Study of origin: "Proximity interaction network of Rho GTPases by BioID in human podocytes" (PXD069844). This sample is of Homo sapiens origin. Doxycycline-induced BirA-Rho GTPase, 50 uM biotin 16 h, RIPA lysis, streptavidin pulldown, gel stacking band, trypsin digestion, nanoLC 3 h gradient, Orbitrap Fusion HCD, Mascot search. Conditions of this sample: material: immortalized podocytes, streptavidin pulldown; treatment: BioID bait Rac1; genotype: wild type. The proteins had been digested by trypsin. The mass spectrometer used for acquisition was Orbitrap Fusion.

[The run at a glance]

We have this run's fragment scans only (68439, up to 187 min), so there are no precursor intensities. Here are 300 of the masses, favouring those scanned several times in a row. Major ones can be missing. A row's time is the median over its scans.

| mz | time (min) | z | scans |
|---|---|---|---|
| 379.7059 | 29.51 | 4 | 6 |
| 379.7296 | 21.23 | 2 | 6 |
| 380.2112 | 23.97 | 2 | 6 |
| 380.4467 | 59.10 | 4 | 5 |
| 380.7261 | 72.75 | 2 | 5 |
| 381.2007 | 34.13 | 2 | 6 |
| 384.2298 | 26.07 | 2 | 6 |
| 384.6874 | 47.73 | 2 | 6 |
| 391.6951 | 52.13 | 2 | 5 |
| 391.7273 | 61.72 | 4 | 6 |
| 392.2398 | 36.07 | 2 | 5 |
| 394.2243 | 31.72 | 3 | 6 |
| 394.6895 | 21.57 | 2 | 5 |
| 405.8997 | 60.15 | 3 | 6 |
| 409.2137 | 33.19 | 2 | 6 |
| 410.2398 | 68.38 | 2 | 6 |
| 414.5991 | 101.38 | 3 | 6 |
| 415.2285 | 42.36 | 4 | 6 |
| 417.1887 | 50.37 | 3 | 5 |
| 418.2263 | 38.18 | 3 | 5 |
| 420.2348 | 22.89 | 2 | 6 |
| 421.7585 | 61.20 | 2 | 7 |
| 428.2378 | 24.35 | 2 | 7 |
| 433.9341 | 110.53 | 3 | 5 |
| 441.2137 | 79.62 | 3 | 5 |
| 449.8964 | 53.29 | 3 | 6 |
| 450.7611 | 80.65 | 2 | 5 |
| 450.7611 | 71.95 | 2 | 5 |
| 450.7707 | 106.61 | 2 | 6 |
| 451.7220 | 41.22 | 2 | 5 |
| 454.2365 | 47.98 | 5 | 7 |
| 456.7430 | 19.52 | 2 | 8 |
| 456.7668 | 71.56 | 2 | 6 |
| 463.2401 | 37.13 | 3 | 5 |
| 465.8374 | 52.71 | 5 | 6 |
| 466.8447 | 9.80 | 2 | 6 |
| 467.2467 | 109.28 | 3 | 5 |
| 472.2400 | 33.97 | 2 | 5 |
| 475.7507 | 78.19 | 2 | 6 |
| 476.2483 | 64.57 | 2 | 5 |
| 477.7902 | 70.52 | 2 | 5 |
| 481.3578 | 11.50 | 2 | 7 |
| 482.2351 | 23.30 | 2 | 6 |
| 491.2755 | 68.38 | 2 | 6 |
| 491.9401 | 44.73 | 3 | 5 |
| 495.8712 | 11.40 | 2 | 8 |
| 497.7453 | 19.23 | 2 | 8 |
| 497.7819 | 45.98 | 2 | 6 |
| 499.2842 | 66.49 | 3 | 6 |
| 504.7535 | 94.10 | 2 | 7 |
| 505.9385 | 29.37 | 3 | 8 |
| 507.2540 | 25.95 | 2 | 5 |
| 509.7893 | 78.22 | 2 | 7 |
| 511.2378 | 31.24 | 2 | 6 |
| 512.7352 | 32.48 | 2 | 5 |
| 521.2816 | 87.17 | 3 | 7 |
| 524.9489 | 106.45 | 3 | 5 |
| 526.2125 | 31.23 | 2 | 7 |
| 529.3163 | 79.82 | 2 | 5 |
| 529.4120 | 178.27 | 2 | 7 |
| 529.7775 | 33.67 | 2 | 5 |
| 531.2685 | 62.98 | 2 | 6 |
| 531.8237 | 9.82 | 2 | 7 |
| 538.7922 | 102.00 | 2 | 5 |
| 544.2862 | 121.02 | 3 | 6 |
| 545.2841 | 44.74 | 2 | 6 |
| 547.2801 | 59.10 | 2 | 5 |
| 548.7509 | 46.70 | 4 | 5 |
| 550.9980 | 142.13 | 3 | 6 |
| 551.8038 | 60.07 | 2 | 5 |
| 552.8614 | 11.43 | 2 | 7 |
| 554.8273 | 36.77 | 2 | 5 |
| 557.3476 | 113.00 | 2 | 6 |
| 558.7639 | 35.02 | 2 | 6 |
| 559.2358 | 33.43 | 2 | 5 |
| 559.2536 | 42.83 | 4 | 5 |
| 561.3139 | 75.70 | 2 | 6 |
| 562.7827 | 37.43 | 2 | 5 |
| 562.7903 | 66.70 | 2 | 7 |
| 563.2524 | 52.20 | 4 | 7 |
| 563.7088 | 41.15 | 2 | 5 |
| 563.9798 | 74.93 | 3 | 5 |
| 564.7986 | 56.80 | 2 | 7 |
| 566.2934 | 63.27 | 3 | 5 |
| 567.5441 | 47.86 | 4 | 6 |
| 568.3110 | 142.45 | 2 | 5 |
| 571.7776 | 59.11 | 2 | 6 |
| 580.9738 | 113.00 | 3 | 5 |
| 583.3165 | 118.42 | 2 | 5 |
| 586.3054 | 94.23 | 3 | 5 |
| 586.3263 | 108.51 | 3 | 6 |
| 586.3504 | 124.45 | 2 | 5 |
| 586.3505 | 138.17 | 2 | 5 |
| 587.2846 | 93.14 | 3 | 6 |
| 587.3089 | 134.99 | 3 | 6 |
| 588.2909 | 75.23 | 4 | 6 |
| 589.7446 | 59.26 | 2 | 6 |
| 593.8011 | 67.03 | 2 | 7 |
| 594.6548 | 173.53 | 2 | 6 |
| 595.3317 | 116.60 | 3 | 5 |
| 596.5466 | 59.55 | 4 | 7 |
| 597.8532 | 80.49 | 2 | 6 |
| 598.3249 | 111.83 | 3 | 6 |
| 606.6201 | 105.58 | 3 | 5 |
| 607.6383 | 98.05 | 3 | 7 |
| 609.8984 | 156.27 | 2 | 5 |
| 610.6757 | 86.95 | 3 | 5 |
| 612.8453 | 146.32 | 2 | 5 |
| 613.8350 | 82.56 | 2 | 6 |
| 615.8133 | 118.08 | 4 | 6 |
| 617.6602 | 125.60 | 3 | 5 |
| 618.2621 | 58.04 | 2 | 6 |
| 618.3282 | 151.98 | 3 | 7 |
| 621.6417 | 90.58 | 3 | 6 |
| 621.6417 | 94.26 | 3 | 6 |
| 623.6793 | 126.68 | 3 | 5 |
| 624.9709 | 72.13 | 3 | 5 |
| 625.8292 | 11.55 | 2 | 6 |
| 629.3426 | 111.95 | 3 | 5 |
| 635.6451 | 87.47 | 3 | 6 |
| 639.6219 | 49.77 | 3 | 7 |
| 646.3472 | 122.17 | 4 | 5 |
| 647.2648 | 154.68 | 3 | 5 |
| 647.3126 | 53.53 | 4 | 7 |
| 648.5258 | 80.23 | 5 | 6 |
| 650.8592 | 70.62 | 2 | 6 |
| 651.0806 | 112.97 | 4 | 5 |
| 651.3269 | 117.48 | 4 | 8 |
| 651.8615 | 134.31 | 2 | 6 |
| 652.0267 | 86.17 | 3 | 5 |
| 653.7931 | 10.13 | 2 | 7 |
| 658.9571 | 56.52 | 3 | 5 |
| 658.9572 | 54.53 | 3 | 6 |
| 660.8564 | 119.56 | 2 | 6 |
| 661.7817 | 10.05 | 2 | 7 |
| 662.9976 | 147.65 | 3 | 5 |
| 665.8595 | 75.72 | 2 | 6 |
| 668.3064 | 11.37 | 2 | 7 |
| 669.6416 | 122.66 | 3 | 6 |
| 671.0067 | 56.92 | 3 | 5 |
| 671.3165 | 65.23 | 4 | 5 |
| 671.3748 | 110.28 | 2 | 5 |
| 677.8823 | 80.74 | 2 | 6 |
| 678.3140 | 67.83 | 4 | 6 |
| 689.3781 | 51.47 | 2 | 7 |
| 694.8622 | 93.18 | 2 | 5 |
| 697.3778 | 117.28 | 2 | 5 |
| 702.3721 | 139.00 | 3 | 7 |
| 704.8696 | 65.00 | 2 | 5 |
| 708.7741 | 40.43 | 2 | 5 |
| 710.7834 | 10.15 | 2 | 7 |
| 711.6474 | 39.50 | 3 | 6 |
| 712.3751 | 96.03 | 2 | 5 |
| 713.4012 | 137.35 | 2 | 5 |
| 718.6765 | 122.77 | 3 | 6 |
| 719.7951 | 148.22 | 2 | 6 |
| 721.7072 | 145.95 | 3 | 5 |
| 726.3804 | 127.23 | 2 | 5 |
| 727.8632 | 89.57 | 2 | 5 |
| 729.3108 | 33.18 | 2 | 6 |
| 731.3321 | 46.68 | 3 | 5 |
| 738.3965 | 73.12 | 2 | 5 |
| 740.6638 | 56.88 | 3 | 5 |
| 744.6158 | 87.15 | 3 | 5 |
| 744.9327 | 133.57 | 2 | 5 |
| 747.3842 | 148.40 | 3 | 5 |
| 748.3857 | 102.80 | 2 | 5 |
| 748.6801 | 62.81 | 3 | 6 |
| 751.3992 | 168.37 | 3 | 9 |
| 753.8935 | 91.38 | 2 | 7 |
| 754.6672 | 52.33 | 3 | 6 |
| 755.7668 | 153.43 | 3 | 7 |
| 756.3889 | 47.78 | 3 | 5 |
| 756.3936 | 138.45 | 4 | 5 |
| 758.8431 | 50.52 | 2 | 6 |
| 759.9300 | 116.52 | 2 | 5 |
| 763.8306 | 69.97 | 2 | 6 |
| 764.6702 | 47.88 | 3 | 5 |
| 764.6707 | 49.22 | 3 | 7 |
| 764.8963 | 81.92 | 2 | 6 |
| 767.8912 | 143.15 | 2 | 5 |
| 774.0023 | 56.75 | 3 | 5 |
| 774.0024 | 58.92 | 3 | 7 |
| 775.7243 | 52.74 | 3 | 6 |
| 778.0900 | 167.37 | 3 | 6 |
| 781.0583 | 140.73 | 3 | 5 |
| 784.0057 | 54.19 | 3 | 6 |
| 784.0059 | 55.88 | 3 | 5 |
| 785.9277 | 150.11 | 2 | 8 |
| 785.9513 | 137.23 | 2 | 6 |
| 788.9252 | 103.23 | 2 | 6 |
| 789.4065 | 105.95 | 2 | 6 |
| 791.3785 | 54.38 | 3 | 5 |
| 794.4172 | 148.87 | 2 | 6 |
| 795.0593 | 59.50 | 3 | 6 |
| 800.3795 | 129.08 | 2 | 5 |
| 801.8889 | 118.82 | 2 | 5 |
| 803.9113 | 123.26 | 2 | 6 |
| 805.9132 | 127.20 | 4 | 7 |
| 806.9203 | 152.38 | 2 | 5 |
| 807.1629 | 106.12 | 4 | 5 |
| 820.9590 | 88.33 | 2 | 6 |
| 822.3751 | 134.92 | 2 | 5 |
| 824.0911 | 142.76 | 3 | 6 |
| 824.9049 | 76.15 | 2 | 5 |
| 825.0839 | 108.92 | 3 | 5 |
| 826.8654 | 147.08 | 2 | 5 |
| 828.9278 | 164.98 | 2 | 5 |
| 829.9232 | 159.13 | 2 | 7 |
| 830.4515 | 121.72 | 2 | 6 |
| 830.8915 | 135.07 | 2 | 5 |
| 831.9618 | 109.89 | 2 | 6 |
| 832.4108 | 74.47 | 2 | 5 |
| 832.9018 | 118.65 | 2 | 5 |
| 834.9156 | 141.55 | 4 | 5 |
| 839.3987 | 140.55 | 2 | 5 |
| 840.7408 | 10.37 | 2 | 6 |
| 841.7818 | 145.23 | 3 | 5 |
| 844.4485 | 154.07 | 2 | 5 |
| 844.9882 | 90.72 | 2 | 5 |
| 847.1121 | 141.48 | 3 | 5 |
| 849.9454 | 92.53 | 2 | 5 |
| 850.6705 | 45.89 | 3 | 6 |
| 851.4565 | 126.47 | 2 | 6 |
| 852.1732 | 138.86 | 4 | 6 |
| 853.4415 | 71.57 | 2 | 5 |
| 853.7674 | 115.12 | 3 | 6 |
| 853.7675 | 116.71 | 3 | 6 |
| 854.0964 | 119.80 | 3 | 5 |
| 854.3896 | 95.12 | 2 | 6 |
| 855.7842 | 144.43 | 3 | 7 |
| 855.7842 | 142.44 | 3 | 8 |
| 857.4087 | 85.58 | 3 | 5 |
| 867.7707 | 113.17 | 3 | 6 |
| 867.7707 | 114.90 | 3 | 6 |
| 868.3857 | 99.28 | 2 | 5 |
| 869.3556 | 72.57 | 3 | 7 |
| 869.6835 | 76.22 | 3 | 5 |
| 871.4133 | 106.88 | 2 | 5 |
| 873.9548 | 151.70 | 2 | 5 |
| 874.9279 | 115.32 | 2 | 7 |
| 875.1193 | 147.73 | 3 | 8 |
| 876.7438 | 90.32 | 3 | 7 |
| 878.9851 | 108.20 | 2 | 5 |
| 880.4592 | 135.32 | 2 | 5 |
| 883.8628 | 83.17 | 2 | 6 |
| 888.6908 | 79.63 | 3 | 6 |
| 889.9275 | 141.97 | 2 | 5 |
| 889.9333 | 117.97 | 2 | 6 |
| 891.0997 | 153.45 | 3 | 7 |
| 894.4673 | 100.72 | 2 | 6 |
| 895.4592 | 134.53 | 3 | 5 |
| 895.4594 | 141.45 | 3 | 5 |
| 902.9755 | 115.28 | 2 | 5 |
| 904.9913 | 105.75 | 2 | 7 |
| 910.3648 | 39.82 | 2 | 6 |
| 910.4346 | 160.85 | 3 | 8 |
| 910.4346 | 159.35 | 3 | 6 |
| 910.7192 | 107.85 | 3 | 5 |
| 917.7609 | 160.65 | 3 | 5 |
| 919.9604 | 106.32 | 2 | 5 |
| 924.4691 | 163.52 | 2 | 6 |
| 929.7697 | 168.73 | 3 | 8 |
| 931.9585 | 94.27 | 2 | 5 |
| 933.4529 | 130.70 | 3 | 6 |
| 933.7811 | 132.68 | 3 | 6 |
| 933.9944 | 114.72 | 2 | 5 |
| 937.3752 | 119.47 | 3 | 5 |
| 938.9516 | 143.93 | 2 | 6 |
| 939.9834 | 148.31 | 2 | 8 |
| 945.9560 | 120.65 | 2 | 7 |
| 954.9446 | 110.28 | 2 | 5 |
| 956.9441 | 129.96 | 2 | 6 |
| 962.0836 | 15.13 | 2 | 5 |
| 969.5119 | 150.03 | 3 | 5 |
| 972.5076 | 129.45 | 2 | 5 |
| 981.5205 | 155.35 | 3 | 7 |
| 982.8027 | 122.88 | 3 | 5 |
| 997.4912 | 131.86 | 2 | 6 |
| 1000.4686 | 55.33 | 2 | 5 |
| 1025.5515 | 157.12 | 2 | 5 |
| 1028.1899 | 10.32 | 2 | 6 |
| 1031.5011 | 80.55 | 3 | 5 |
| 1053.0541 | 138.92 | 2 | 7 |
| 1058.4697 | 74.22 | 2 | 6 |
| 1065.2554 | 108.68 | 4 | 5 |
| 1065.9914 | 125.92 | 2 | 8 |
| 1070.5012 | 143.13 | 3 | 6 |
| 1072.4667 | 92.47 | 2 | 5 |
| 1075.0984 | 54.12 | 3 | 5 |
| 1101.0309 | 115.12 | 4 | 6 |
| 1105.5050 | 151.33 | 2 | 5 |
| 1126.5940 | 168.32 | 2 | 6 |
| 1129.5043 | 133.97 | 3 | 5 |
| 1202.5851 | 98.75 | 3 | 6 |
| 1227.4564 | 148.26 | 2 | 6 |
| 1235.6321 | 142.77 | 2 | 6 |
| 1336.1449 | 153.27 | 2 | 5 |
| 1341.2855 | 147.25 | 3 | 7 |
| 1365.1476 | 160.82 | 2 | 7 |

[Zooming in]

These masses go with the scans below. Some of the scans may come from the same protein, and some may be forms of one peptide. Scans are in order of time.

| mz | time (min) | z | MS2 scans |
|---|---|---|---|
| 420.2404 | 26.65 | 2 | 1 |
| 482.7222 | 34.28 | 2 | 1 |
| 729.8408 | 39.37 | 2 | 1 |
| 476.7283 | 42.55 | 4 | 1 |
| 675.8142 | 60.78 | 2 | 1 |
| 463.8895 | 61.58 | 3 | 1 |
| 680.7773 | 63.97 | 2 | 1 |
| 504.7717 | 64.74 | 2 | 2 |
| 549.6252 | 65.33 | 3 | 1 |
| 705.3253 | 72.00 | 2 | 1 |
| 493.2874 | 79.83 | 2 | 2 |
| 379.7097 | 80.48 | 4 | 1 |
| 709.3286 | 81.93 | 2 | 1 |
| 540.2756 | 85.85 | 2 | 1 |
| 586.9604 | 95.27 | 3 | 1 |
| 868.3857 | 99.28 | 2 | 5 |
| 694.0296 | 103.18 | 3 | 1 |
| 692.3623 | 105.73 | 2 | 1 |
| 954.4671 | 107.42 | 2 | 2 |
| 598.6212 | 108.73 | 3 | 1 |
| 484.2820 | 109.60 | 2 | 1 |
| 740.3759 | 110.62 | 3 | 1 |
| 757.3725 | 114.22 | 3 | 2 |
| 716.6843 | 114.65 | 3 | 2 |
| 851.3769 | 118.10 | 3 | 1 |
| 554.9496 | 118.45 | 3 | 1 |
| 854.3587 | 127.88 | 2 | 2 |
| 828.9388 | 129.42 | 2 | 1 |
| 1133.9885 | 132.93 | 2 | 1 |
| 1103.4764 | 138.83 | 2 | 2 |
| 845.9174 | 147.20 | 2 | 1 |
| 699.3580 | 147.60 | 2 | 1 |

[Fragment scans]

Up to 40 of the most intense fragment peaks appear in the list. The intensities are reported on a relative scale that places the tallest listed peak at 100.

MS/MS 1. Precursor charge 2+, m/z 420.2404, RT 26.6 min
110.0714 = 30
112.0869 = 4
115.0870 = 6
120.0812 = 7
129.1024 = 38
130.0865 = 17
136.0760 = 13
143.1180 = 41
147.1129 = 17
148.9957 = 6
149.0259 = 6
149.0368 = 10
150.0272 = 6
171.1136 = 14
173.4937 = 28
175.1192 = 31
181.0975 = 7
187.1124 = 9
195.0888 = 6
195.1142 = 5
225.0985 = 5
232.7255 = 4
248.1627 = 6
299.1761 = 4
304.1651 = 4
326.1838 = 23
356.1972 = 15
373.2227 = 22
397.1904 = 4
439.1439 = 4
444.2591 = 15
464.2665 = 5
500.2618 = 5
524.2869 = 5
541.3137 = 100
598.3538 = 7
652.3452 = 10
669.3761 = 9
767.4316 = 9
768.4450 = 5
Putative peptide: AVQPAPTR (confident)
Matched peaks: 175.1192 = y1 +R | 373.2227 = y3 +PT | 444.2591 = y4 +A | 541.3137 = y5 +P | 669.3761 = y6 +Q | 768.4450 = y7 +V | 171.1136 = b2 +AV | 299.1761 = b3 +Q | 356.1972 = y3-NH3 | 524.2869 = y5-NH3 | 652.3452 = y6-NH3 | 326.1838 = y6-H2O^2 | 143.1180 = a2 | 112.0869 = immonium R-NH3

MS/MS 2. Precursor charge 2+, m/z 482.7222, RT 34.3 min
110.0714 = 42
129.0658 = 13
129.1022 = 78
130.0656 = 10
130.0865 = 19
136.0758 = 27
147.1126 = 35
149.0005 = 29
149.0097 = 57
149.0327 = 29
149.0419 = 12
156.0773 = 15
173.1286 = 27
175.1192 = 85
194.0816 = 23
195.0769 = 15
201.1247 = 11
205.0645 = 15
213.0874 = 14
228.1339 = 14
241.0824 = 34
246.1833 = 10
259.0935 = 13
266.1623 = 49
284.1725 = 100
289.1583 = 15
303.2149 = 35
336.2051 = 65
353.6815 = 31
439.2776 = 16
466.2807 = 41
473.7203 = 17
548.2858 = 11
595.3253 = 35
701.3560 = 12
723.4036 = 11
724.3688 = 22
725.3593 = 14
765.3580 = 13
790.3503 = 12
Putative peptide: [Gln->pyro-Glu]-QEEEYKR (confident)
Matched peaks: 175.1192 = y1 +R | 303.2149 = y2 +K | 466.2807 = y3 +Y | 595.3253 = y4 +E | 724.3688 = y5 +E | 241.0824 = b2 +[Gln->pyro-Glu]-QE | 289.1583 = y4-H2O^2 | 353.6815 = y5-H2O^2 | 213.0874 = a2 | 473.7203 = parent-H2O^2 | 136.0758 = immonium Y

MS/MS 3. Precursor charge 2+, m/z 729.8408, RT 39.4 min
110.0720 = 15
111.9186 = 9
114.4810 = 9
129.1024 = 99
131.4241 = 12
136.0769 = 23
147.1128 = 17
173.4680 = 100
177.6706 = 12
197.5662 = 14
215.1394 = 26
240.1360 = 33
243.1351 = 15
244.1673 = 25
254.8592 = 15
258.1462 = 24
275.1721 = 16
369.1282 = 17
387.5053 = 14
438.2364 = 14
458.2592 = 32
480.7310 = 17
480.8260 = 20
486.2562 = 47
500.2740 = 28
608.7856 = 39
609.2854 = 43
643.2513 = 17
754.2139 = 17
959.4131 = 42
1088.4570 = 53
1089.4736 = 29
Putative peptide: LEKEDENYYQK (confident)
Matched peaks: 147.1128 = y1 +K | 275.1721 = y2 +Q | 438.2364 = y3 +Y | 959.4131 = y7 | 1088.4570 = y8 +E | 608.7856 = y9^2 +K | 243.1351 = b2 +LE | 500.2740 = b4 +KE | 129.1024 = y1-H2O | 258.1462 = y2-NH3 | 215.1394 = a2 | 136.0769 = immonium Y | 609.2854 = y9^2+i

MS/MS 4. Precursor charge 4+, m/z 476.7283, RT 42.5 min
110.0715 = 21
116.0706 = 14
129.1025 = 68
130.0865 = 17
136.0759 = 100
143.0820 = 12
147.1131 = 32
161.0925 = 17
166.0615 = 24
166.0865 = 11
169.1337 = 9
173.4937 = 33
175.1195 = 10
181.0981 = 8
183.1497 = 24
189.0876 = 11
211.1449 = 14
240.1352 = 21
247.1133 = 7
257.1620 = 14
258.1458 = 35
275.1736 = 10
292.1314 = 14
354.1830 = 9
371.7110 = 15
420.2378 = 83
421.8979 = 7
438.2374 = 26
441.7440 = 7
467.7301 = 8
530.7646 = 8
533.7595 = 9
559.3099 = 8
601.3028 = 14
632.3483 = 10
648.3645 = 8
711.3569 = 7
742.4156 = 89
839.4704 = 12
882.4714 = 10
Against scan 3, the neutral mass is about 445.22 Da heavier. Shared peaks include that scan's y1, y2 and y3.
Putative peptide: STEKLEKEDENYYQK (confident)
Matched peaks: 147.1131 = y1 +K | 275.1736 = y2 +Q | 438.2374 = y3 +Y | 601.3028 = y4 +Y | 189.0876 = b2 +ST | 559.3099 = b5 +EKL | 530.7646 = b9^2 | 354.1830 = b9^3 | 129.1025 = y1-H2O | 130.0865 = y1-NH3 | 257.1620 = y2-H2O | 258.1458 = y2-NH3 | 161.0925 = a2 | 136.0759 = immonium Y

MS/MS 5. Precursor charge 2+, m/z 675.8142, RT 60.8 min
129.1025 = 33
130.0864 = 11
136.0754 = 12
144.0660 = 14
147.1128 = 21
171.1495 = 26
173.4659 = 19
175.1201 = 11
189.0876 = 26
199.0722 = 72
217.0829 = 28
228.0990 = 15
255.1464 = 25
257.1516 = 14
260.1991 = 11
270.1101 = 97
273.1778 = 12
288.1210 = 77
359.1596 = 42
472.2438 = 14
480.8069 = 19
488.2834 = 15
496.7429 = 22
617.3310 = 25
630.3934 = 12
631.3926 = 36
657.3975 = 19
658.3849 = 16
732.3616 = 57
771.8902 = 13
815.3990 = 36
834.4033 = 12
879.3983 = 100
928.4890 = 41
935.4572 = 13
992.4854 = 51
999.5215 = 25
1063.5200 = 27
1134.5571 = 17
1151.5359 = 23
Putative peptide: DTAALM[Oxidation]DENNLK (confident)
Matched peaks: 147.1128 = y1 +K | 260.1991 = y2 +L | 488.2834 = y4 +NN | 617.3310 = y5 +E | 732.3616 = y6 +D | 879.3983 = y7 +M[Oxidation] | 992.4854 = y8 +L | 496.7429 = y8^2 | 1063.5200 = y9 +A | 1134.5571 = y10 +A | 217.0829 = b2 +DT | 288.1210 = b3 +A | 359.1596 = b4 +A | 472.2438 = b5 +L | 129.1025 = y1-H2O | 130.0864 = y1-NH3 | 815.3990 = y7-CH4SO | 999.5215 = y9-CH4SO | 199.0722 = b2-H2O | 270.1101 = b3-H2O | 189.0876 = a2

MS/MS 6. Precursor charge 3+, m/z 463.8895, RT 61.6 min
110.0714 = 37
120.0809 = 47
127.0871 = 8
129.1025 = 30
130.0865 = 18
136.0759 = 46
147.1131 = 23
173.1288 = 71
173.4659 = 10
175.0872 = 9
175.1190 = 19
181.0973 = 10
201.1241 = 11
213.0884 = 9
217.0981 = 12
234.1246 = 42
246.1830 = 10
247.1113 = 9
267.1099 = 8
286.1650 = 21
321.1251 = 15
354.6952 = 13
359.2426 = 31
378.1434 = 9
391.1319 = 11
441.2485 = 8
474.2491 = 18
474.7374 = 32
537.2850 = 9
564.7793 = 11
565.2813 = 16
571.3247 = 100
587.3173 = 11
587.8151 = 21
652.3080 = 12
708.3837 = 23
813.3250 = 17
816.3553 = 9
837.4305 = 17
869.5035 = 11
Putative peptide: NFYQEHPDLAR (confident)
Matched peaks: 175.1190 = y1 +R | 359.2426 = y3 +LA | 571.3247 = y5 +PD | 286.1650 = y5^2 | 708.3837 = y6 +H | 354.6952 = y6^2 | 837.4305 = y7 +E | 564.7793 = y9^2 +YQ | 474.7374 = y8-NH3^2 | 234.1246 = a2 | 213.0884 = internal-PD | 267.1099 = internal-EH | 110.0714 = immonium H | 120.0809 = immonium F | 136.0759 = immonium Y | 565.2813 = y9^2+i

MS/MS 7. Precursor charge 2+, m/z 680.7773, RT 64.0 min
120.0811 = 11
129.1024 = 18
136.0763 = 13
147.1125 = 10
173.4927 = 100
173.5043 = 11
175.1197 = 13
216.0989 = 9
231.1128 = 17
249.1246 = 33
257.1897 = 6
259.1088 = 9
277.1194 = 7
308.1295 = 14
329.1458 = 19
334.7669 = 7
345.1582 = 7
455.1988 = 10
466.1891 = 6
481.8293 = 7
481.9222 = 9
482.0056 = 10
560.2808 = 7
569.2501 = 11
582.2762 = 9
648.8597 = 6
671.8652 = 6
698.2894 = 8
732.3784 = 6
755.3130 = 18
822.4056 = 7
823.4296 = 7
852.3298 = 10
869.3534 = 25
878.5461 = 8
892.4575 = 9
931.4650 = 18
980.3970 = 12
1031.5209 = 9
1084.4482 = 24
Putative peptide: EFSQNGENFC[Carboxymethyl]K (confident)
Matched peaks: 147.1125 = y1 +K | 308.1295 = y2 +C[Carboxymethyl] | 455.1988 = y3 +F | 569.2501 = y4 +N | 698.2894 = y5 +E | 755.3130 = y6 +G | 869.3534 = y7 +N | 1084.4482 = y9 +SQ | 277.1194 = b2 +EF | 129.1024 = y1-H2O | 852.3298 = y7-NH3 | 980.3970 = y8-NH3 | 259.1088 = b2-H2O | 249.1246 = a2 | 120.0811 = immonium F

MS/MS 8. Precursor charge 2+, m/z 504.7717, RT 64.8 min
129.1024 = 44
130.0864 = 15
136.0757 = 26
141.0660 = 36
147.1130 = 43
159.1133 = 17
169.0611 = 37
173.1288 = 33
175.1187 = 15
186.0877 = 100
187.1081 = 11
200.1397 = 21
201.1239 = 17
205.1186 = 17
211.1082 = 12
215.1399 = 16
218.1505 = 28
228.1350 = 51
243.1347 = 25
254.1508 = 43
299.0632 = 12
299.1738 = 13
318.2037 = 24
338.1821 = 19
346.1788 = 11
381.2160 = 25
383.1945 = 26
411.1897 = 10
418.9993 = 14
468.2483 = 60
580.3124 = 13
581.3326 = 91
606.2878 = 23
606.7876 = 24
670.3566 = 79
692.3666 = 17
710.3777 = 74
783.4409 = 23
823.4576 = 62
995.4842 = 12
Putative peptide: ANLEISYAK (confident)
Matched peaks: 147.1130 = y1 +K | 218.1505 = y2 +A | 381.2160 = y3 +Y | 468.2483 = y4 +S | 581.3326 = y5 +I | 710.3777 = y6 +E | 823.4576 = y7 +L | 186.0877 = b2 +AN | 299.1738 = b3 +L | 129.1024 = y1-H2O | 130.0864 = y1-NH3 | 200.1397 = y2-H2O | 201.1239 = y2-NH3 | 692.3666 = y6-H2O | 169.0611 = b2-NH3 | 411.1897 = b4-NH3 | 215.1399 = internal-LE-CO | 228.1350 = internal-NL | 243.1347 = internal-LE | 136.0757 = immonium Y

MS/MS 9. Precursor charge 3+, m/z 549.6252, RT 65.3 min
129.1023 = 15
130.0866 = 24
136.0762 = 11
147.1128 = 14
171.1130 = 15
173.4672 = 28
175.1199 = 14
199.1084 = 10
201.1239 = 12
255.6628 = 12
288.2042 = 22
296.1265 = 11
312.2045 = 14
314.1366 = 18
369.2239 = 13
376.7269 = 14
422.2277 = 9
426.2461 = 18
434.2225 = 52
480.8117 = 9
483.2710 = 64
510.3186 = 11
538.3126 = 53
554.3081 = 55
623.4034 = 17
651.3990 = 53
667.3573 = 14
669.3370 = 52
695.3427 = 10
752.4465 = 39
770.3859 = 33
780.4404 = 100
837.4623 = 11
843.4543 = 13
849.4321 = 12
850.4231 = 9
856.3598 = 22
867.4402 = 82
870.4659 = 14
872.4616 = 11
Putative peptide: GRGPGLLEPTDAGGPPR (confident)
Matched peaks: 175.1199 = y1 +R | 369.2239 = y3 +PP | 426.2461 = y4 +G | 483.2710 = y5 +G | 554.3081 = y6 +A | 669.3370 = y7 +D | 770.3859 = y8 +T | 867.4402 = y9 +P | 434.2225 = y9^2 | 538.3126 = b6 | 651.3990 = b7 +L | 780.4404 = b8 +E | 849.4321 = y9-H2O | 510.3186 = a6 | 623.4034 = a7 | 752.4465 = a8 | 171.1130 = internal-GL | 199.1084 = internal-PT | 296.1265 = internal-PTD-H2O | 314.1366 = internal-PTD

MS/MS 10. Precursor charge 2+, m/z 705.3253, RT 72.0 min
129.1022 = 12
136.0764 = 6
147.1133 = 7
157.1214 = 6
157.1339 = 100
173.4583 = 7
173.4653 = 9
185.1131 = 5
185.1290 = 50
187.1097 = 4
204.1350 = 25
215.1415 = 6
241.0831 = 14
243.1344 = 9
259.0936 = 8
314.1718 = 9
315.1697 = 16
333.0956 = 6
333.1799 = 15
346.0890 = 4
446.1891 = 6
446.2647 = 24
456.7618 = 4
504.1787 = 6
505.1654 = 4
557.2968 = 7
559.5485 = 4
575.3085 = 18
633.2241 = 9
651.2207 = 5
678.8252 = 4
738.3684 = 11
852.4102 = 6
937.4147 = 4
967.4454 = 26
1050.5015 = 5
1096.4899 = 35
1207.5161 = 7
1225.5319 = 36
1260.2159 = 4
Putative peptide: ALEES[Formyl]NYELEGK (probable)
Matched peaks: 147.1133 = y1 +K | 204.1350 = y2 +G | 333.1799 = y3 +E | 446.2647 = y4 +L | 575.3085 = y5 +E | 738.3684 = y6 +Y | 852.4102 = y7 +N | 967.4454 = y8 +S[Formyl] | 1096.4899 = y9 +E | 1225.5319 = y10 +E | 185.1290 = b2 +AL | 314.1718 = b3 +E | 129.1022 = y1-H2O | 187.1097 = y2-NH3 | 315.1697 = y3-H2O | 557.2968 = y5-H2O | 1207.5161 = y10-H2O | 157.1339 = a2 | 215.1415 = internal-LE-CO | 241.0831 = internal-EE-H2O | 243.1344 = internal-LE | 259.0936 = internal-EE | 136.0764 = immonium Y

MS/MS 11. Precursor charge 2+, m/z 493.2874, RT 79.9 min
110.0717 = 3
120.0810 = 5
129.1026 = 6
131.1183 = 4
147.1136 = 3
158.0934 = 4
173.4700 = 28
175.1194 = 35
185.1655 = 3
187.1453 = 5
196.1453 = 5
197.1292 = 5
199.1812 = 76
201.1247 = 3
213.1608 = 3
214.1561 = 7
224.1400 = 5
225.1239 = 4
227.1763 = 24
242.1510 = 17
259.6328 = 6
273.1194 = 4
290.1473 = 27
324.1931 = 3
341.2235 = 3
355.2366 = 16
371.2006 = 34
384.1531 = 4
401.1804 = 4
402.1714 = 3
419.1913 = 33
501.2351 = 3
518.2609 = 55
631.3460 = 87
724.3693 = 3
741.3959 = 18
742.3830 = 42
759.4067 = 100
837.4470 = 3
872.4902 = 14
Putative peptide: LLQLVEDR (confident)
Matched peaks: 175.1194 = y1 +R | 290.1473 = y2 +D | 419.1913 = y3 +E | 518.2609 = y4 +V | 259.6328 = y4^2 | 631.3460 = y5 +L | 759.4067 = y6 +Q | 872.4902 = y7 +L | 227.1763 = b2 +LL | 355.2366 = b3 +Q | 158.0934 = y1-NH3 | 273.1194 = y2-NH3 | 401.1804 = y3-H2O | 501.2351 = y4-NH3 | 741.3959 = y6-H2O | 742.3830 = y6-NH3 | 371.2006 = y6-H2O^2 | 199.1812 = a2 | 185.1655 = internal-LV-CO | 213.1608 = internal-LV | 214.1561 = internal-LQ-CO | 242.1510 = internal-LQ | 341.2235 = internal-QLV

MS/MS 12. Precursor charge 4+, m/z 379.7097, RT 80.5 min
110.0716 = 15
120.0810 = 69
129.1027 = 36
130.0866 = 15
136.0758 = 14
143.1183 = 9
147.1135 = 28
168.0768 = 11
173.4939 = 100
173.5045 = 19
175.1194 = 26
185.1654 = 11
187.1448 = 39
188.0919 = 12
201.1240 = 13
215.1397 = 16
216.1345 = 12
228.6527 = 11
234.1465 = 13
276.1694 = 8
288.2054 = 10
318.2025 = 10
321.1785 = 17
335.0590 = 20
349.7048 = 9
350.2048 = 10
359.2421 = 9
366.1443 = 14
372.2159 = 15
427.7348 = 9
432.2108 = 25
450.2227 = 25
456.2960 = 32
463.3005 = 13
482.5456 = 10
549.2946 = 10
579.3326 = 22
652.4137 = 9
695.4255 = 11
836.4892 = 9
Putative peptide: KHEALFQLVESSK (confident)
Matched peaks: 147.1135 = y1 +K | 234.1465 = y2 +S | 321.1785 = y3 +S | 450.2227 = y4 +E | 549.2946 = y5 +V | 579.3326 = b5 | 427.7348 = b7^2 +FQ | 129.1027 = y1-H2O | 130.0866 = y1-NH3 | 216.1345 = y2-H2O | 432.2108 = y4-H2O | 110.0716 = immonium H | 120.0810 = immonium F

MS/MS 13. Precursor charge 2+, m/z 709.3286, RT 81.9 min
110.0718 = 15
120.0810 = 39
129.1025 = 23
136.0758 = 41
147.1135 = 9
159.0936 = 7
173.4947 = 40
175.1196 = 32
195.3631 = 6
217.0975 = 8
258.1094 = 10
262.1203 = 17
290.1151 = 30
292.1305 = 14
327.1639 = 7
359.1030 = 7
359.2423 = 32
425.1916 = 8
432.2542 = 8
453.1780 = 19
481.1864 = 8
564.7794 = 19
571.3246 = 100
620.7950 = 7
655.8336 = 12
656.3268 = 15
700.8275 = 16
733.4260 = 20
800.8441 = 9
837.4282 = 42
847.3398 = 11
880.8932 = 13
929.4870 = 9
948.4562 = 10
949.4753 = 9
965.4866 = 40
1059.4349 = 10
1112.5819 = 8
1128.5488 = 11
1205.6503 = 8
Relative to scan 6, the neutral mass is about 28.00 Da heavier. Recurring here: scan 6's y1, y3, y5, y7 and y9^2.
Putative peptide: [Formyl]-NFYQEHPDLAR (probable)
Matched peaks: 175.1196 = y1 +R | 359.2423 = y3 +LA | 571.3246 = y5 +PD | 837.4282 = y7 +EH | 965.4866 = y8 +Q | 1128.5488 = y9 +Y | 564.7794 = y9^2 | 290.1151 = b2 +[Formyl]-NF | 453.1780 = b3 +Y | 847.3398 = b6 +QEH | 1059.4349 = b8 +PD | 948.4562 = y8-NH3 | 262.1203 = a2 | 700.8275 = parent-NH3^2 | 258.1094 = internal-QE | 292.1305 = internal-YQ | 110.0718 = immonium H | 120.0810 = immonium F | 136.0758 = immonium Y

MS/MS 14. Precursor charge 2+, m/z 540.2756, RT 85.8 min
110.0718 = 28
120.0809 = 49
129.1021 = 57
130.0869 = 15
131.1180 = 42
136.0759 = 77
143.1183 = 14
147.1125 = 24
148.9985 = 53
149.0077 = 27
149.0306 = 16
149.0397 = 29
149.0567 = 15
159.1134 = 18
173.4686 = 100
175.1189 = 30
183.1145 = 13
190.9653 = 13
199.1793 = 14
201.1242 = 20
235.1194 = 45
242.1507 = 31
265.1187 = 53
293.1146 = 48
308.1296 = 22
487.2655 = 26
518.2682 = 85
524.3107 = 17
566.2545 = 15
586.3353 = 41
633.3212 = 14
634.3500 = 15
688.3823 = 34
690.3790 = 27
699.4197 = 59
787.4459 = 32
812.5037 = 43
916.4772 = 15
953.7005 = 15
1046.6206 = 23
Putative peptide: YEVAVPLC[Carboxymethyl]K (confident)
Matched peaks: 147.1125 = y1 +K | 308.1296 = y2 +C[Carboxymethyl] | 518.2682 = y4 +PL | 688.3823 = y6 +AV | 787.4459 = y7 +V | 916.4772 = y8 +E | 293.1146 = b2 +YE | 129.1021 = y1-H2O | 130.0869 = y1-NH3 | 265.1187 = a2 | 136.0759 = immonium Y

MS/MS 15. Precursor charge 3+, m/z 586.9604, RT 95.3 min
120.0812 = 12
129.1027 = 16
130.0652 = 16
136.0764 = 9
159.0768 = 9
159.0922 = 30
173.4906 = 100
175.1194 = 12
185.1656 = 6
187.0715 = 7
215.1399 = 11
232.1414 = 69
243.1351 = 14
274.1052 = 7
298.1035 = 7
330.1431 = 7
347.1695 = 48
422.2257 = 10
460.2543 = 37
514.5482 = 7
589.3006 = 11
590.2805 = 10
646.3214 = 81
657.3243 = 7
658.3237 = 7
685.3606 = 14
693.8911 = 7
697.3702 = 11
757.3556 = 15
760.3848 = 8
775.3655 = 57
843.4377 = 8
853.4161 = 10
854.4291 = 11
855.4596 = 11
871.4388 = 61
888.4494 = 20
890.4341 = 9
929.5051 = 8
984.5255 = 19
Putative peptide: unassigned

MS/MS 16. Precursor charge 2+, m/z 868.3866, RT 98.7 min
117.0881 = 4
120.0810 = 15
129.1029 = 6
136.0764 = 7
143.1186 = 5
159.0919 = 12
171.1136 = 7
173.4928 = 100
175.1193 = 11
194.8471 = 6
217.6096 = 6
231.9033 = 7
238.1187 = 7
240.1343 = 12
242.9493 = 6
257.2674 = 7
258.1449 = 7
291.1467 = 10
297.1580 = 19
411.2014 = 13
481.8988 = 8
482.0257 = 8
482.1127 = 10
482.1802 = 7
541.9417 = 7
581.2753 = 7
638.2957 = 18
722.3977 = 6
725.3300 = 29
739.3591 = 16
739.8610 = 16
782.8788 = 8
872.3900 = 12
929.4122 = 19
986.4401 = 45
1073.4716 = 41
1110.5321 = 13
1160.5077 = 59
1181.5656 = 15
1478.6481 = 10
Putative peptide: GSLGGGFSSGGFSGGS[Formyl]FSR (possible); alternatively GSLGGGFSSGGFSGGSFS[Formyl]R (possible)
Matched peaks (best match): 175.1193 = y1 +R | 581.2753 = y5 | 638.2957 = y6 +G | 725.3300 = y7 +S | 872.3900 = y8 +F | 929.4122 = y9 +G | 986.4401 = y10 +G | 1073.4716 = y11 +S | 1160.5077 = y12 +S | 1478.6481 = y16 | 258.1449 = b3 +GSL | 240.1343 = b3-H2O | 297.1580 = b4-H2O | 411.2014 = b6-H2O | 143.1186 = internal-LG-CO | 171.1136 = internal-LG | 120.0810 = immonium F

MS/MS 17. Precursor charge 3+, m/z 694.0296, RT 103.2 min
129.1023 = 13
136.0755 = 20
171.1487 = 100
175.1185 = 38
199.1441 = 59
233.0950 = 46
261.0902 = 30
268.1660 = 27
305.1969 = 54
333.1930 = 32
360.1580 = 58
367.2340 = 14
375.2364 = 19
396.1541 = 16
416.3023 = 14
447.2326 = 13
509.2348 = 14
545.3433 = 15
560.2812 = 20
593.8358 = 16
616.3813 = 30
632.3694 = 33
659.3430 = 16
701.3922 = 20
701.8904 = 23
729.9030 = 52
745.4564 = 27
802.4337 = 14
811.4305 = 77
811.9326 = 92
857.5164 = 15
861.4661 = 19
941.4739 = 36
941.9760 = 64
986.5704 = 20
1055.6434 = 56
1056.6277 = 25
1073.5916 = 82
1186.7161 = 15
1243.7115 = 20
Putative peptide: VVC[Carboxymethyl]VYGGTGISEQIAELKR (confident)
Matched peaks: 175.1185 = y1 +R | 416.3023 = y3 +LK | 545.3433 = y4 +E | 616.3813 = y5 +A | 857.5164 = y7 +QI | 986.5704 = y8 +E | 1073.5916 = y9 +S | 593.8358 = y10^2 +I | 1243.7115 = y11 +G | 701.3922 = y13^2 +GT | 729.9030 = y14^2 +G | 811.4305 = y15^2 +Y | 941.4739 = y17^2 +C[Carboxymethyl]V | 199.1441 = b2 +VV | 360.1580 = b3 +C[Carboxymethyl] | 802.4337 = y15-H2O^2 | 171.1487 = a2 | 233.0950 = internal-VC[Carboxymethyl]-CO | 261.0902 = internal-VC[Carboxymethyl] | 136.0755 = immonium Y | 701.8904 = y13^2+i | 811.9326 = y15^2+i | 941.9760 = y17^2+i

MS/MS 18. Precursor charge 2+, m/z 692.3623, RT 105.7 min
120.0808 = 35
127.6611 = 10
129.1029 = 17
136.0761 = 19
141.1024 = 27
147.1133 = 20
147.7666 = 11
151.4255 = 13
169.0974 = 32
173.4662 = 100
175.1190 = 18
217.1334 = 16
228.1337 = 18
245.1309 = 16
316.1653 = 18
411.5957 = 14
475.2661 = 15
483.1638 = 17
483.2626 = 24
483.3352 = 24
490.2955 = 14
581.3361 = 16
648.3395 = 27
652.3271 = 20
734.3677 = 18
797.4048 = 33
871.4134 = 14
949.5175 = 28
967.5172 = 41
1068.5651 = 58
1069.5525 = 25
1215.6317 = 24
Putative peptide: APFTGITDFSVTK (confident)
Matched peaks: 147.1133 = y1 +K | 581.3361 = y5 | 797.4048 = y7 +TD | 967.5172 = y9 +GI | 1068.5651 = y10 +T | 1215.6317 = y11 +F | 169.0974 = b2 +AP | 316.1653 = b3 +F | 129.1029 = y1-H2O | 949.5175 = y9-H2O | 648.3395 = y12-NH3^2 | 141.1024 = a2 | 217.1334 = internal-PF-CO | 245.1309 = internal-PF | 120.0808 = immonium F

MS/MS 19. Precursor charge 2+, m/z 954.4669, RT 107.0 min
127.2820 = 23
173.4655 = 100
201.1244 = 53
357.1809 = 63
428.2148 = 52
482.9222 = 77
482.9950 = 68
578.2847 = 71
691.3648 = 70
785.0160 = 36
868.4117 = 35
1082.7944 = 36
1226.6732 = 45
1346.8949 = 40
Putative peptide: DIQAVM[Oxidation]EETAILSTENK (probable)
Matched peaks: 578.2847 = y5 | 691.3648 = y6 +L | 357.1809 = b3 +DIQ | 428.2148 = b4 +A | 201.1244 = a2

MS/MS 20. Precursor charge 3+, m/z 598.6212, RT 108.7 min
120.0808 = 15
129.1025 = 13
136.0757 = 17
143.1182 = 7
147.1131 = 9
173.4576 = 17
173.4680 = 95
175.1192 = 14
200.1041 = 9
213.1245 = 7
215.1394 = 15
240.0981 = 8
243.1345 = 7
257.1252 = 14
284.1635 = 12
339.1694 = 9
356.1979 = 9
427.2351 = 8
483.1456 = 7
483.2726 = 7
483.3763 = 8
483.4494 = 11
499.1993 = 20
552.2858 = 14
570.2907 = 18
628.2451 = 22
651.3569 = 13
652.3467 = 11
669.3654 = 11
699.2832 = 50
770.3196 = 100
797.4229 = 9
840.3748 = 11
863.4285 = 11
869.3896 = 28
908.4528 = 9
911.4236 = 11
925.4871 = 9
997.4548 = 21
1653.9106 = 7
Putative peptide: ELAQQVQQVAAEYC[Carboxymethyl]R (confident)
Matched peaks: 175.1192 = y1 +R | 499.1993 = y3 +YC[Carboxymethyl] | 628.2451 = y4 +E | 699.2832 = y5 +A | 770.3196 = y6 +A | 869.3896 = y7 +V | 997.4548 = y8 +Q | 243.1345 = b2 +EL | 570.2907 = b5 +AQQ | 669.3654 = b6 +V | 797.4229 = b7 +Q | 925.4871 = b8 +Q | 552.2858 = b5-H2O | 651.3569 = b6-H2O | 652.3467 = b6-NH3 | 908.4528 = b8-NH3 | 215.1394 = a2 | 200.1041 = internal-AQ | 257.1252 = internal-QQ | 356.1979 = internal-QQV | 427.2351 = internal-AQQV | 136.0757 = immonium Y

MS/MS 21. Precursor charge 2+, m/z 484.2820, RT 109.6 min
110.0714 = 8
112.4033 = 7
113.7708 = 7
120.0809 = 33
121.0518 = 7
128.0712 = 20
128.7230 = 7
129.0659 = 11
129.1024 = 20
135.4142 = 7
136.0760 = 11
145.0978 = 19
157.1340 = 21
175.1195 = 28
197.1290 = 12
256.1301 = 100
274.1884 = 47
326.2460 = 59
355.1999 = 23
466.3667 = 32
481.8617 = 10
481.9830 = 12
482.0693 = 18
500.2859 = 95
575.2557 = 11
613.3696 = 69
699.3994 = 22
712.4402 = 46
Putative peptide: [Formyl]-VQVLPEVR (probable)
Matched peaks: 175.1195 = y1 +R | 274.1884 = y2 +V | 500.2859 = y4 +PE | 613.3696 = y5 +L | 712.4402 = y6 +V | 128.0712 = b1 +[Formyl]-V | 256.1301 = b2 +Q | 355.1999 = b3 +V

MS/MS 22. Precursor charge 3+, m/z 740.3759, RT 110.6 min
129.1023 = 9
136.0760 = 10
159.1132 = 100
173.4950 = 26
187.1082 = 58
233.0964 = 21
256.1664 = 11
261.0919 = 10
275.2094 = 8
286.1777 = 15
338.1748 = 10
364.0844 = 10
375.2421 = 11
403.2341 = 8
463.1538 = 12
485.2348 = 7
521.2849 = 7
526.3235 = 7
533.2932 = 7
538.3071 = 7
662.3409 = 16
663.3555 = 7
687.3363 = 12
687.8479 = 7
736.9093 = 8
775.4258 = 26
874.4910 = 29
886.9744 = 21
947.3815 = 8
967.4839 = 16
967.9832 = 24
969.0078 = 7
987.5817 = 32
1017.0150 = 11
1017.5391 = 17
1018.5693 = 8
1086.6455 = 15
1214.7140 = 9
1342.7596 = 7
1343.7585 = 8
Putative peptide: SVVC[Carboxymethyl]SDVEQQVIVIEEEKK (confident)
Matched peaks: 275.2094 = y2 +KK | 533.2932 = y4 +EE | 662.3409 = y5 +E | 775.4258 = y6 +I | 874.4910 = y7 +V | 987.5817 = y8 +I | 1086.6455 = y9 +V | 1214.7140 = y10 +Q | 1342.7596 = y11 +Q | 886.9744 = y15^2 | 967.4839 = y16^2 +C[Carboxymethyl] | 1017.0150 = y17^2 +V | 187.1082 = b2 +SV | 286.1777 = b3 +V | 129.1023 = y1-H2O | 159.1132 = a2 | 233.0964 = internal-VC[Carboxymethyl]-CO | 261.0919 = internal-VC[Carboxymethyl] | 364.0844 = internal-C[Carboxymethyl]SD | 463.1538 = internal-VC[Carboxymethyl]SD | 485.2348 = internal-VEQQ | 967.9832 = y16^2+i | 1343.7585 = y11+i

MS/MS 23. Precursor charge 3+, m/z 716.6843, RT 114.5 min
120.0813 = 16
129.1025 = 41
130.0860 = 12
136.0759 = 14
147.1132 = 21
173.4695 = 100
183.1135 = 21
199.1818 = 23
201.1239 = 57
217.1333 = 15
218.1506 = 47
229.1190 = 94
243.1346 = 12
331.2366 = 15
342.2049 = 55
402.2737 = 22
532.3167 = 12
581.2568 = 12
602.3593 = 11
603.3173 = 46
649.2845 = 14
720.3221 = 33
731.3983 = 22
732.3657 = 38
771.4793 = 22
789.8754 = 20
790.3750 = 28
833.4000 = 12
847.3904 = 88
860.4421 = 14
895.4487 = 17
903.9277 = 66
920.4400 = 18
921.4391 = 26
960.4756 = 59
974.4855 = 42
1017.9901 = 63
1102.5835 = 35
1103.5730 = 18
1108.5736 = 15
Putative peptide: IDLLDDSC[Carboxymethyl]IKNEEAEALAK (confident)
Matched peaks: 147.1132 = y1 +K | 218.1506 = y2 +A | 331.2366 = y3 +L | 402.2737 = y4 +A | 602.3593 = y6 +AE | 731.3983 = y7 +E | 860.4421 = y8 +E | 974.4855 = y9 +N | 1102.5835 = y10 +K | 732.3657 = y13^2 +SC[Carboxymethyl]I | 789.8754 = y14^2 +D | 847.3904 = y15^2 +D | 903.9277 = y16^2 +L | 960.4756 = y17^2 +L | 1017.9901 = y18^2 +D | 229.1190 = b2 +ID | 342.2049 = b3 +L | 129.1025 = y1-H2O | 130.0860 = y1-NH3 | 201.1239 = a2 | 790.3750 = y14^2+i

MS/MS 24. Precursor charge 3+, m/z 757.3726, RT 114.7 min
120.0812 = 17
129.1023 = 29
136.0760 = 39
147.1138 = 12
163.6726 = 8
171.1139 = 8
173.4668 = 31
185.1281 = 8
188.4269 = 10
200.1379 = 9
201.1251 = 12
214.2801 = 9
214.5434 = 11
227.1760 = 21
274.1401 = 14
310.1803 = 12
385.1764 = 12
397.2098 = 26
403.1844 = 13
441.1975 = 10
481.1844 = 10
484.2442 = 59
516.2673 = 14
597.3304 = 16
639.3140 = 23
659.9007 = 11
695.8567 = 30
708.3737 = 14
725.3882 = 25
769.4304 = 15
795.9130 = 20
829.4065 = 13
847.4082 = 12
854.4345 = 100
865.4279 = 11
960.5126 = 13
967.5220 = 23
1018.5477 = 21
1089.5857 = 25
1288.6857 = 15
Putative peptide: SK[Carboxymethyl]ELTTEIDNNIEQISSYK (likely)
Matched peaks: 147.1138 = y1 +K | 310.1803 = y2 +Y | 397.2098 = y3 +S | 484.2442 = y4 +S | 597.3304 = y5 +I | 725.3882 = y6 +Q | 854.4345 = y7 +E | 967.5220 = y8 +I | 274.1401 = b2 +SK[Carboxymethyl] | 403.1844 = b3 +E | 516.2673 = b4 +L | 847.4082 = b7 +TTE | 960.5126 = b8 +I | 129.1023 = y1-H2O | 708.3737 = y6-NH3 | 385.1764 = b3-H2O | 829.4065 = b7-H2O | 201.1251 = internal-IS | 136.0760 = immonium Y

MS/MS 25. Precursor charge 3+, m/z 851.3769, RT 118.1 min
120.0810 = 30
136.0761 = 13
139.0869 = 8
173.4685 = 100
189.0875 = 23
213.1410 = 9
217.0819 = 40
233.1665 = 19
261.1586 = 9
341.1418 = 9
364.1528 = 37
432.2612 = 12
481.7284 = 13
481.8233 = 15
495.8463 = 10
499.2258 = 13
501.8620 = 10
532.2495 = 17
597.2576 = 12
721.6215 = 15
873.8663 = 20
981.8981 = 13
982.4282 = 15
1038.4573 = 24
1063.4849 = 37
Putative peptide: SEFLLTDYFEEDPNSAM[Oxidation]DKER (probable)
Matched peaks: 432.2612 = y3 +KER | 1063.4849 = y9 | 532.2495 = y9^2 | 873.8663 = y14^2 | 981.8981 = y16^2 +TD | 1038.4573 = y17^2 +L | 217.0819 = b2 +SE | 364.1528 = b3 +F | 189.0875 = a2 | 233.1665 = internal-FL-CO | 261.1586 = internal-FL | 120.0810 = immonium F | 136.0761 = immonium Y

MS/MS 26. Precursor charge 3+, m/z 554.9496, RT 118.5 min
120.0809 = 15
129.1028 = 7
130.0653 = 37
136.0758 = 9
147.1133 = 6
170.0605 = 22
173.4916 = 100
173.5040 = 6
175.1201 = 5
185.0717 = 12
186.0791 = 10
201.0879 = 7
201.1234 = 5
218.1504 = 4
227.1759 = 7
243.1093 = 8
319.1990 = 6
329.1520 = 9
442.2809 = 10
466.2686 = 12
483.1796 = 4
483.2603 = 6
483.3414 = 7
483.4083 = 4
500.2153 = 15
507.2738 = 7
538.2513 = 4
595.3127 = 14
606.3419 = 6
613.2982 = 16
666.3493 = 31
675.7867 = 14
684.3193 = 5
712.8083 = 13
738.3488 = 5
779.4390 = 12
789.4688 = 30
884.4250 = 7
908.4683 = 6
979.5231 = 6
Putative peptide: NQEQLAAELAEFTAK (confident)
Matched peaks: 147.1133 = y1 +K | 218.1504 = y2 +A | 319.1990 = y3 +T | 466.2686 = y4 +F | 595.3127 = y5 +E | 666.3493 = y6 +A | 779.4390 = y7 +L | 908.4683 = y8 +E | 979.5231 = y9 +A | 243.1093 = b2 +NQ | 500.2153 = b4 +EQ | 613.2982 = b5 +L | 884.4250 = b8 +AAE | 129.1028 = y1-H2O | 201.1234 = y2-NH3 | 483.1796 = b4-NH3 | 738.3488 = b7-NH3 | 120.0809 = immonium F

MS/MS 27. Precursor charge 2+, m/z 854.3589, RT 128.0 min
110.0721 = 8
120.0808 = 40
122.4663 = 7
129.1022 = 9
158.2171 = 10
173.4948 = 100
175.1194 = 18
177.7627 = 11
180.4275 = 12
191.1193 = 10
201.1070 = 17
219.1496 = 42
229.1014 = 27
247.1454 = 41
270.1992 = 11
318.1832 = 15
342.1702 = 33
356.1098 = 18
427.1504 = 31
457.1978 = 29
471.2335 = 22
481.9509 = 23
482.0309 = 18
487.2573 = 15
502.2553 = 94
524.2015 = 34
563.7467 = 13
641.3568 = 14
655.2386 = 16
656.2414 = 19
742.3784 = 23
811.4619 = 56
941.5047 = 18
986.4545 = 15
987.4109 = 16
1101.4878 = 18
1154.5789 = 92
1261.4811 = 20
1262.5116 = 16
Putative peptide: VFAEC[Carboxymethyl]NDESFWFR (confident)
Matched peaks: 175.1194 = y1 +R | 742.3784 = y5 | 986.4545 = y7 +DE | 1261.4811 = y9 +C[Carboxymethyl]N | 247.1454 = b2 +VF | 318.1832 = b3 +A | 219.1496 = a2 | 120.0808 = immonium F

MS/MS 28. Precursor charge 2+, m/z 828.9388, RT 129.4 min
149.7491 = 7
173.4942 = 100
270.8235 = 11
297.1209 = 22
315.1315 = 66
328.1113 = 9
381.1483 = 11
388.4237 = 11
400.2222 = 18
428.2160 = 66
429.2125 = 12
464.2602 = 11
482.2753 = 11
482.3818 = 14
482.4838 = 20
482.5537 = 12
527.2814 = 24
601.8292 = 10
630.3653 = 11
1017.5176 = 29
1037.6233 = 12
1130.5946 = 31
Putative peptide: [Formyl]-TANLVISNWNQQIK (possible)
Matched peaks: 630.3653 = y5 | 1017.5176 = y8 +SNW | 1130.5946 = y9 +I | 315.1315 = b3 +[Formyl]-TAN | 428.2160 = b4 +L | 527.2814 = b5 +V | 297.1209 = b3-H2O | 400.2222 = a4

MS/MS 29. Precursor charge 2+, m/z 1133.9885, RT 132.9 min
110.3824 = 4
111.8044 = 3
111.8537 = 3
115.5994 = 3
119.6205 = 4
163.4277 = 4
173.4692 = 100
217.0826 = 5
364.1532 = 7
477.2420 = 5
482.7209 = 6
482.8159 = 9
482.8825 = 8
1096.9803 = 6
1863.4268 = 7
Putative peptide: SEFLLTDYFEEDPNSAM[Oxidation]DK (possible)
Matched peaks: 217.0826 = b2 +SE | 364.1532 = b3 +F | 477.2420 = b4 +L

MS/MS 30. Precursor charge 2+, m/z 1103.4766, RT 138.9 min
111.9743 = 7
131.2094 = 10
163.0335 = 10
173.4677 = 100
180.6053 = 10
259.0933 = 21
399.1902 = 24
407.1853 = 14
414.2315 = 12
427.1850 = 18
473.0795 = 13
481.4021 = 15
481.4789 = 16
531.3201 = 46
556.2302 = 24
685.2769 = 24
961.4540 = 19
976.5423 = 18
Putative peptide: [Gln->pyro-Glu]-QTDVEEWTSWDEDAPTSVK (probable)
Matched peaks: 531.3201 = y5 | 961.4540 = y9 | 427.1850 = b4 | 556.2302 = b5 +E | 685.2769 = b6 +E | 399.1902 = a4

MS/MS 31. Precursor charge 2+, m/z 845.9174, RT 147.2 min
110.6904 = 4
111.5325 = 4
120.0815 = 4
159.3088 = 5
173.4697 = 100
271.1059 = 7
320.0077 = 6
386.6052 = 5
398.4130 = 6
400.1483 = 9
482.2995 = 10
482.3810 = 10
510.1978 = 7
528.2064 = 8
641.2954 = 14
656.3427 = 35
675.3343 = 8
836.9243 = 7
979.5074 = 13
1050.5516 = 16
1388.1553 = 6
Putative peptide: [Formyl]-NQEQLAAELAEFTAK (possible)
Matched peaks: 979.5074 = y9 | 1050.5516 = y10 +A | 271.1059 = b2 +[Formyl]-NQ | 400.1483 = b3 +E | 528.2064 = b4 +Q | 641.2954 = b5 +L | 510.1978 = b4-H2O | 836.9243 = parent-H2O^2 | 120.0815 = immonium F

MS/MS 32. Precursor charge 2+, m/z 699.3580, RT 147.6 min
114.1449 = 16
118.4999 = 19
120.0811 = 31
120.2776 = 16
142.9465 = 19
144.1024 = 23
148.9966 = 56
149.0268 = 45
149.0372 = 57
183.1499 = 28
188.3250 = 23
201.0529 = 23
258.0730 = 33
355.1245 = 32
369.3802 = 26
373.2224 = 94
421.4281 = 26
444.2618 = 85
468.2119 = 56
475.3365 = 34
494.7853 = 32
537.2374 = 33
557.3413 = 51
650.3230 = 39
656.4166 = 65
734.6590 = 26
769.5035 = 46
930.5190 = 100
Putative peptide: [Formyl]-GDGPIC[Carboxymethyl]LVLAPTR (probable)
Matched peaks: 373.2224 = y3 +PTR | 444.2618 = y4 +A | 557.3413 = y5 +L | 656.4166 = y6 +V | 769.5035 = y7 +L | 930.5190 = y8 +C[Carboxymethyl] | 201.0529 = b2 +[Formyl]-GD | 258.0730 = b3 +G | 355.1245 = b4 +P | 468.2119 = b5 +I

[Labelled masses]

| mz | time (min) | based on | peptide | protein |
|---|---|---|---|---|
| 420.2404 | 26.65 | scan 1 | AVQPAPTR | SH3D19 |
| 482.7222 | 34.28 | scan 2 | [Gln->pyro-Glu]-QEEEYKR | SFSWAP |
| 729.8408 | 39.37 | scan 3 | LEKEDENYYQK | NOSTRIN |
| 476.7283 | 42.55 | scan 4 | STEKLEKEDENYYQK | NOSTRIN |
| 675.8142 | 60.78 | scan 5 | DTAALM[Oxidation]DENNLK | NOSTRIN |
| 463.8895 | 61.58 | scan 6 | NFYQEHPDLAR | DDX5 |
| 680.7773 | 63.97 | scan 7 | EFSQNGENFC[Carboxymethyl]K | NOSTRIN |
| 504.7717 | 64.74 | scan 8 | ANLEISYAK | NOSTRIN |
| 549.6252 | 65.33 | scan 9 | GRGPGLLEPTDAGGPPR | SCARF2 |
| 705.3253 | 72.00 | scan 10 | ALEES[Formyl]NYELEGK | KRT10 (or a close relative), a contaminant |
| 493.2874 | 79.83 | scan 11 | LLQLVEDR | DDX5 |
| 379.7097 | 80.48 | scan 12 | KHEALFQLVESSK | NOSTRIN |
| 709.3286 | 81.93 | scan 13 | [Formyl]-NFYQEHPDLAR | DDX5 |
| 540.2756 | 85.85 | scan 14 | YEVAVPLC[Carboxymethyl]K | KLC1 (or a close relative) |
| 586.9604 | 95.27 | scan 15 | unassigned | - |
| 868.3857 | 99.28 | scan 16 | GSLGGGFSSGGFSGGS[Formyl]FSR (site uncertain) | KRT10 (or a close relative), a contaminant |
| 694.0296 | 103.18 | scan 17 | VVC[Carboxymethyl]VYGGTGISEQIAELKR | DDX46 |
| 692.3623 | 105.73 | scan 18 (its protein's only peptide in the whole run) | APFTGITDFSVTK | CNKSR3 (or a close relative) (rests on one peptide) |
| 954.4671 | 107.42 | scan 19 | DIQAVM[Oxidation]EETAILSTENK | NOSTRIN |
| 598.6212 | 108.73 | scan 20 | ELAQQVQQVAAEYC[Carboxymethyl]R | DDX5 |
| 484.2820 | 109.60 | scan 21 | [Formyl]-VQVLPEVR | NECTIN2 |
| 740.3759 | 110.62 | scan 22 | SVVC[Carboxymethyl]SDVEQQVIVIEEEKK | DDX46 |
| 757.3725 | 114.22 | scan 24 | SK[Carboxymethyl]ELTTEIDNNIEQISSYK (uncertain) | KRT10 (or a close relative), a contaminant, if the peptide is right |
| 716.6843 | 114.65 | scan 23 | IDLLDDSC[Carboxymethyl]IKNEEAEALAK | RAB23 |
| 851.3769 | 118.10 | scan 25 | SEFLLTDYFEEDPNSAM[Oxidation]DKER | NOSTRIN |
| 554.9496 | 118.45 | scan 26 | NQEQLAAELAEFTAK | RDX |
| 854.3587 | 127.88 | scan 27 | VFAEC[Carboxymethyl]NDESFWFR | OCIAD1 |
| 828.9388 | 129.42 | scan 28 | [Formyl]-TANLVISNWNQQIK (only a guess) | NOSTRIN, if the peptide is right |
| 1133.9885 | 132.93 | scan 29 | SEFLLTDYFEEDPNSAM[Oxidation]DK (uncertain) | NOSTRIN, if the peptide is right |
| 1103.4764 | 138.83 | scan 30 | [Gln->pyro-Glu]-QTDVEEWTSWDEDAPTSVK | EBAG9 |
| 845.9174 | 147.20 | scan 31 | [Formyl]-NQEQLAAELAEFTAK (only a guess) | RDX, if the peptide is right |
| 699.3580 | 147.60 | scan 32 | [Formyl]-GDGPIC[Carboxymethyl]LVLAPTR | DDX5 (or a close relative) |

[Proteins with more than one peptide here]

- Scans 3, 4, 5, 7, 8, 12, 19 and 25: 8 peptides of Nostrin (NOSTRIN, Q8IVI9). These scans cover residues 19-29, 39-47, 146-158, 176-190, 260-297 and 344-355 of its 506 residues. Scans 28 and 29 may belong here too.
- Scans 6, 11, 13, 20 and 32: 4 peptides of Probable ATP-dependent RNA helicase DDX5 (DDX5, P17844). These scans cover residues 57-67, 165-192 and 471-478 of its 614 residues. 1 of the peptides could also come from a close relative.
- Scans 10 and 16: 2 peptides of Keratin, type I cytoskeletal 10 (KRT10, P13645), a common contaminant. These scans cover residues 41-59 and 166-177 of its 584 residues. Scan 24 may belong here too.
- Scans 17 and 22: 2 peptides of Probable ATP-dependent RNA helicase DDX46 (DDX46, Q7L014). These scans cover residues 476-494 and 587-605 of its 1031 residues.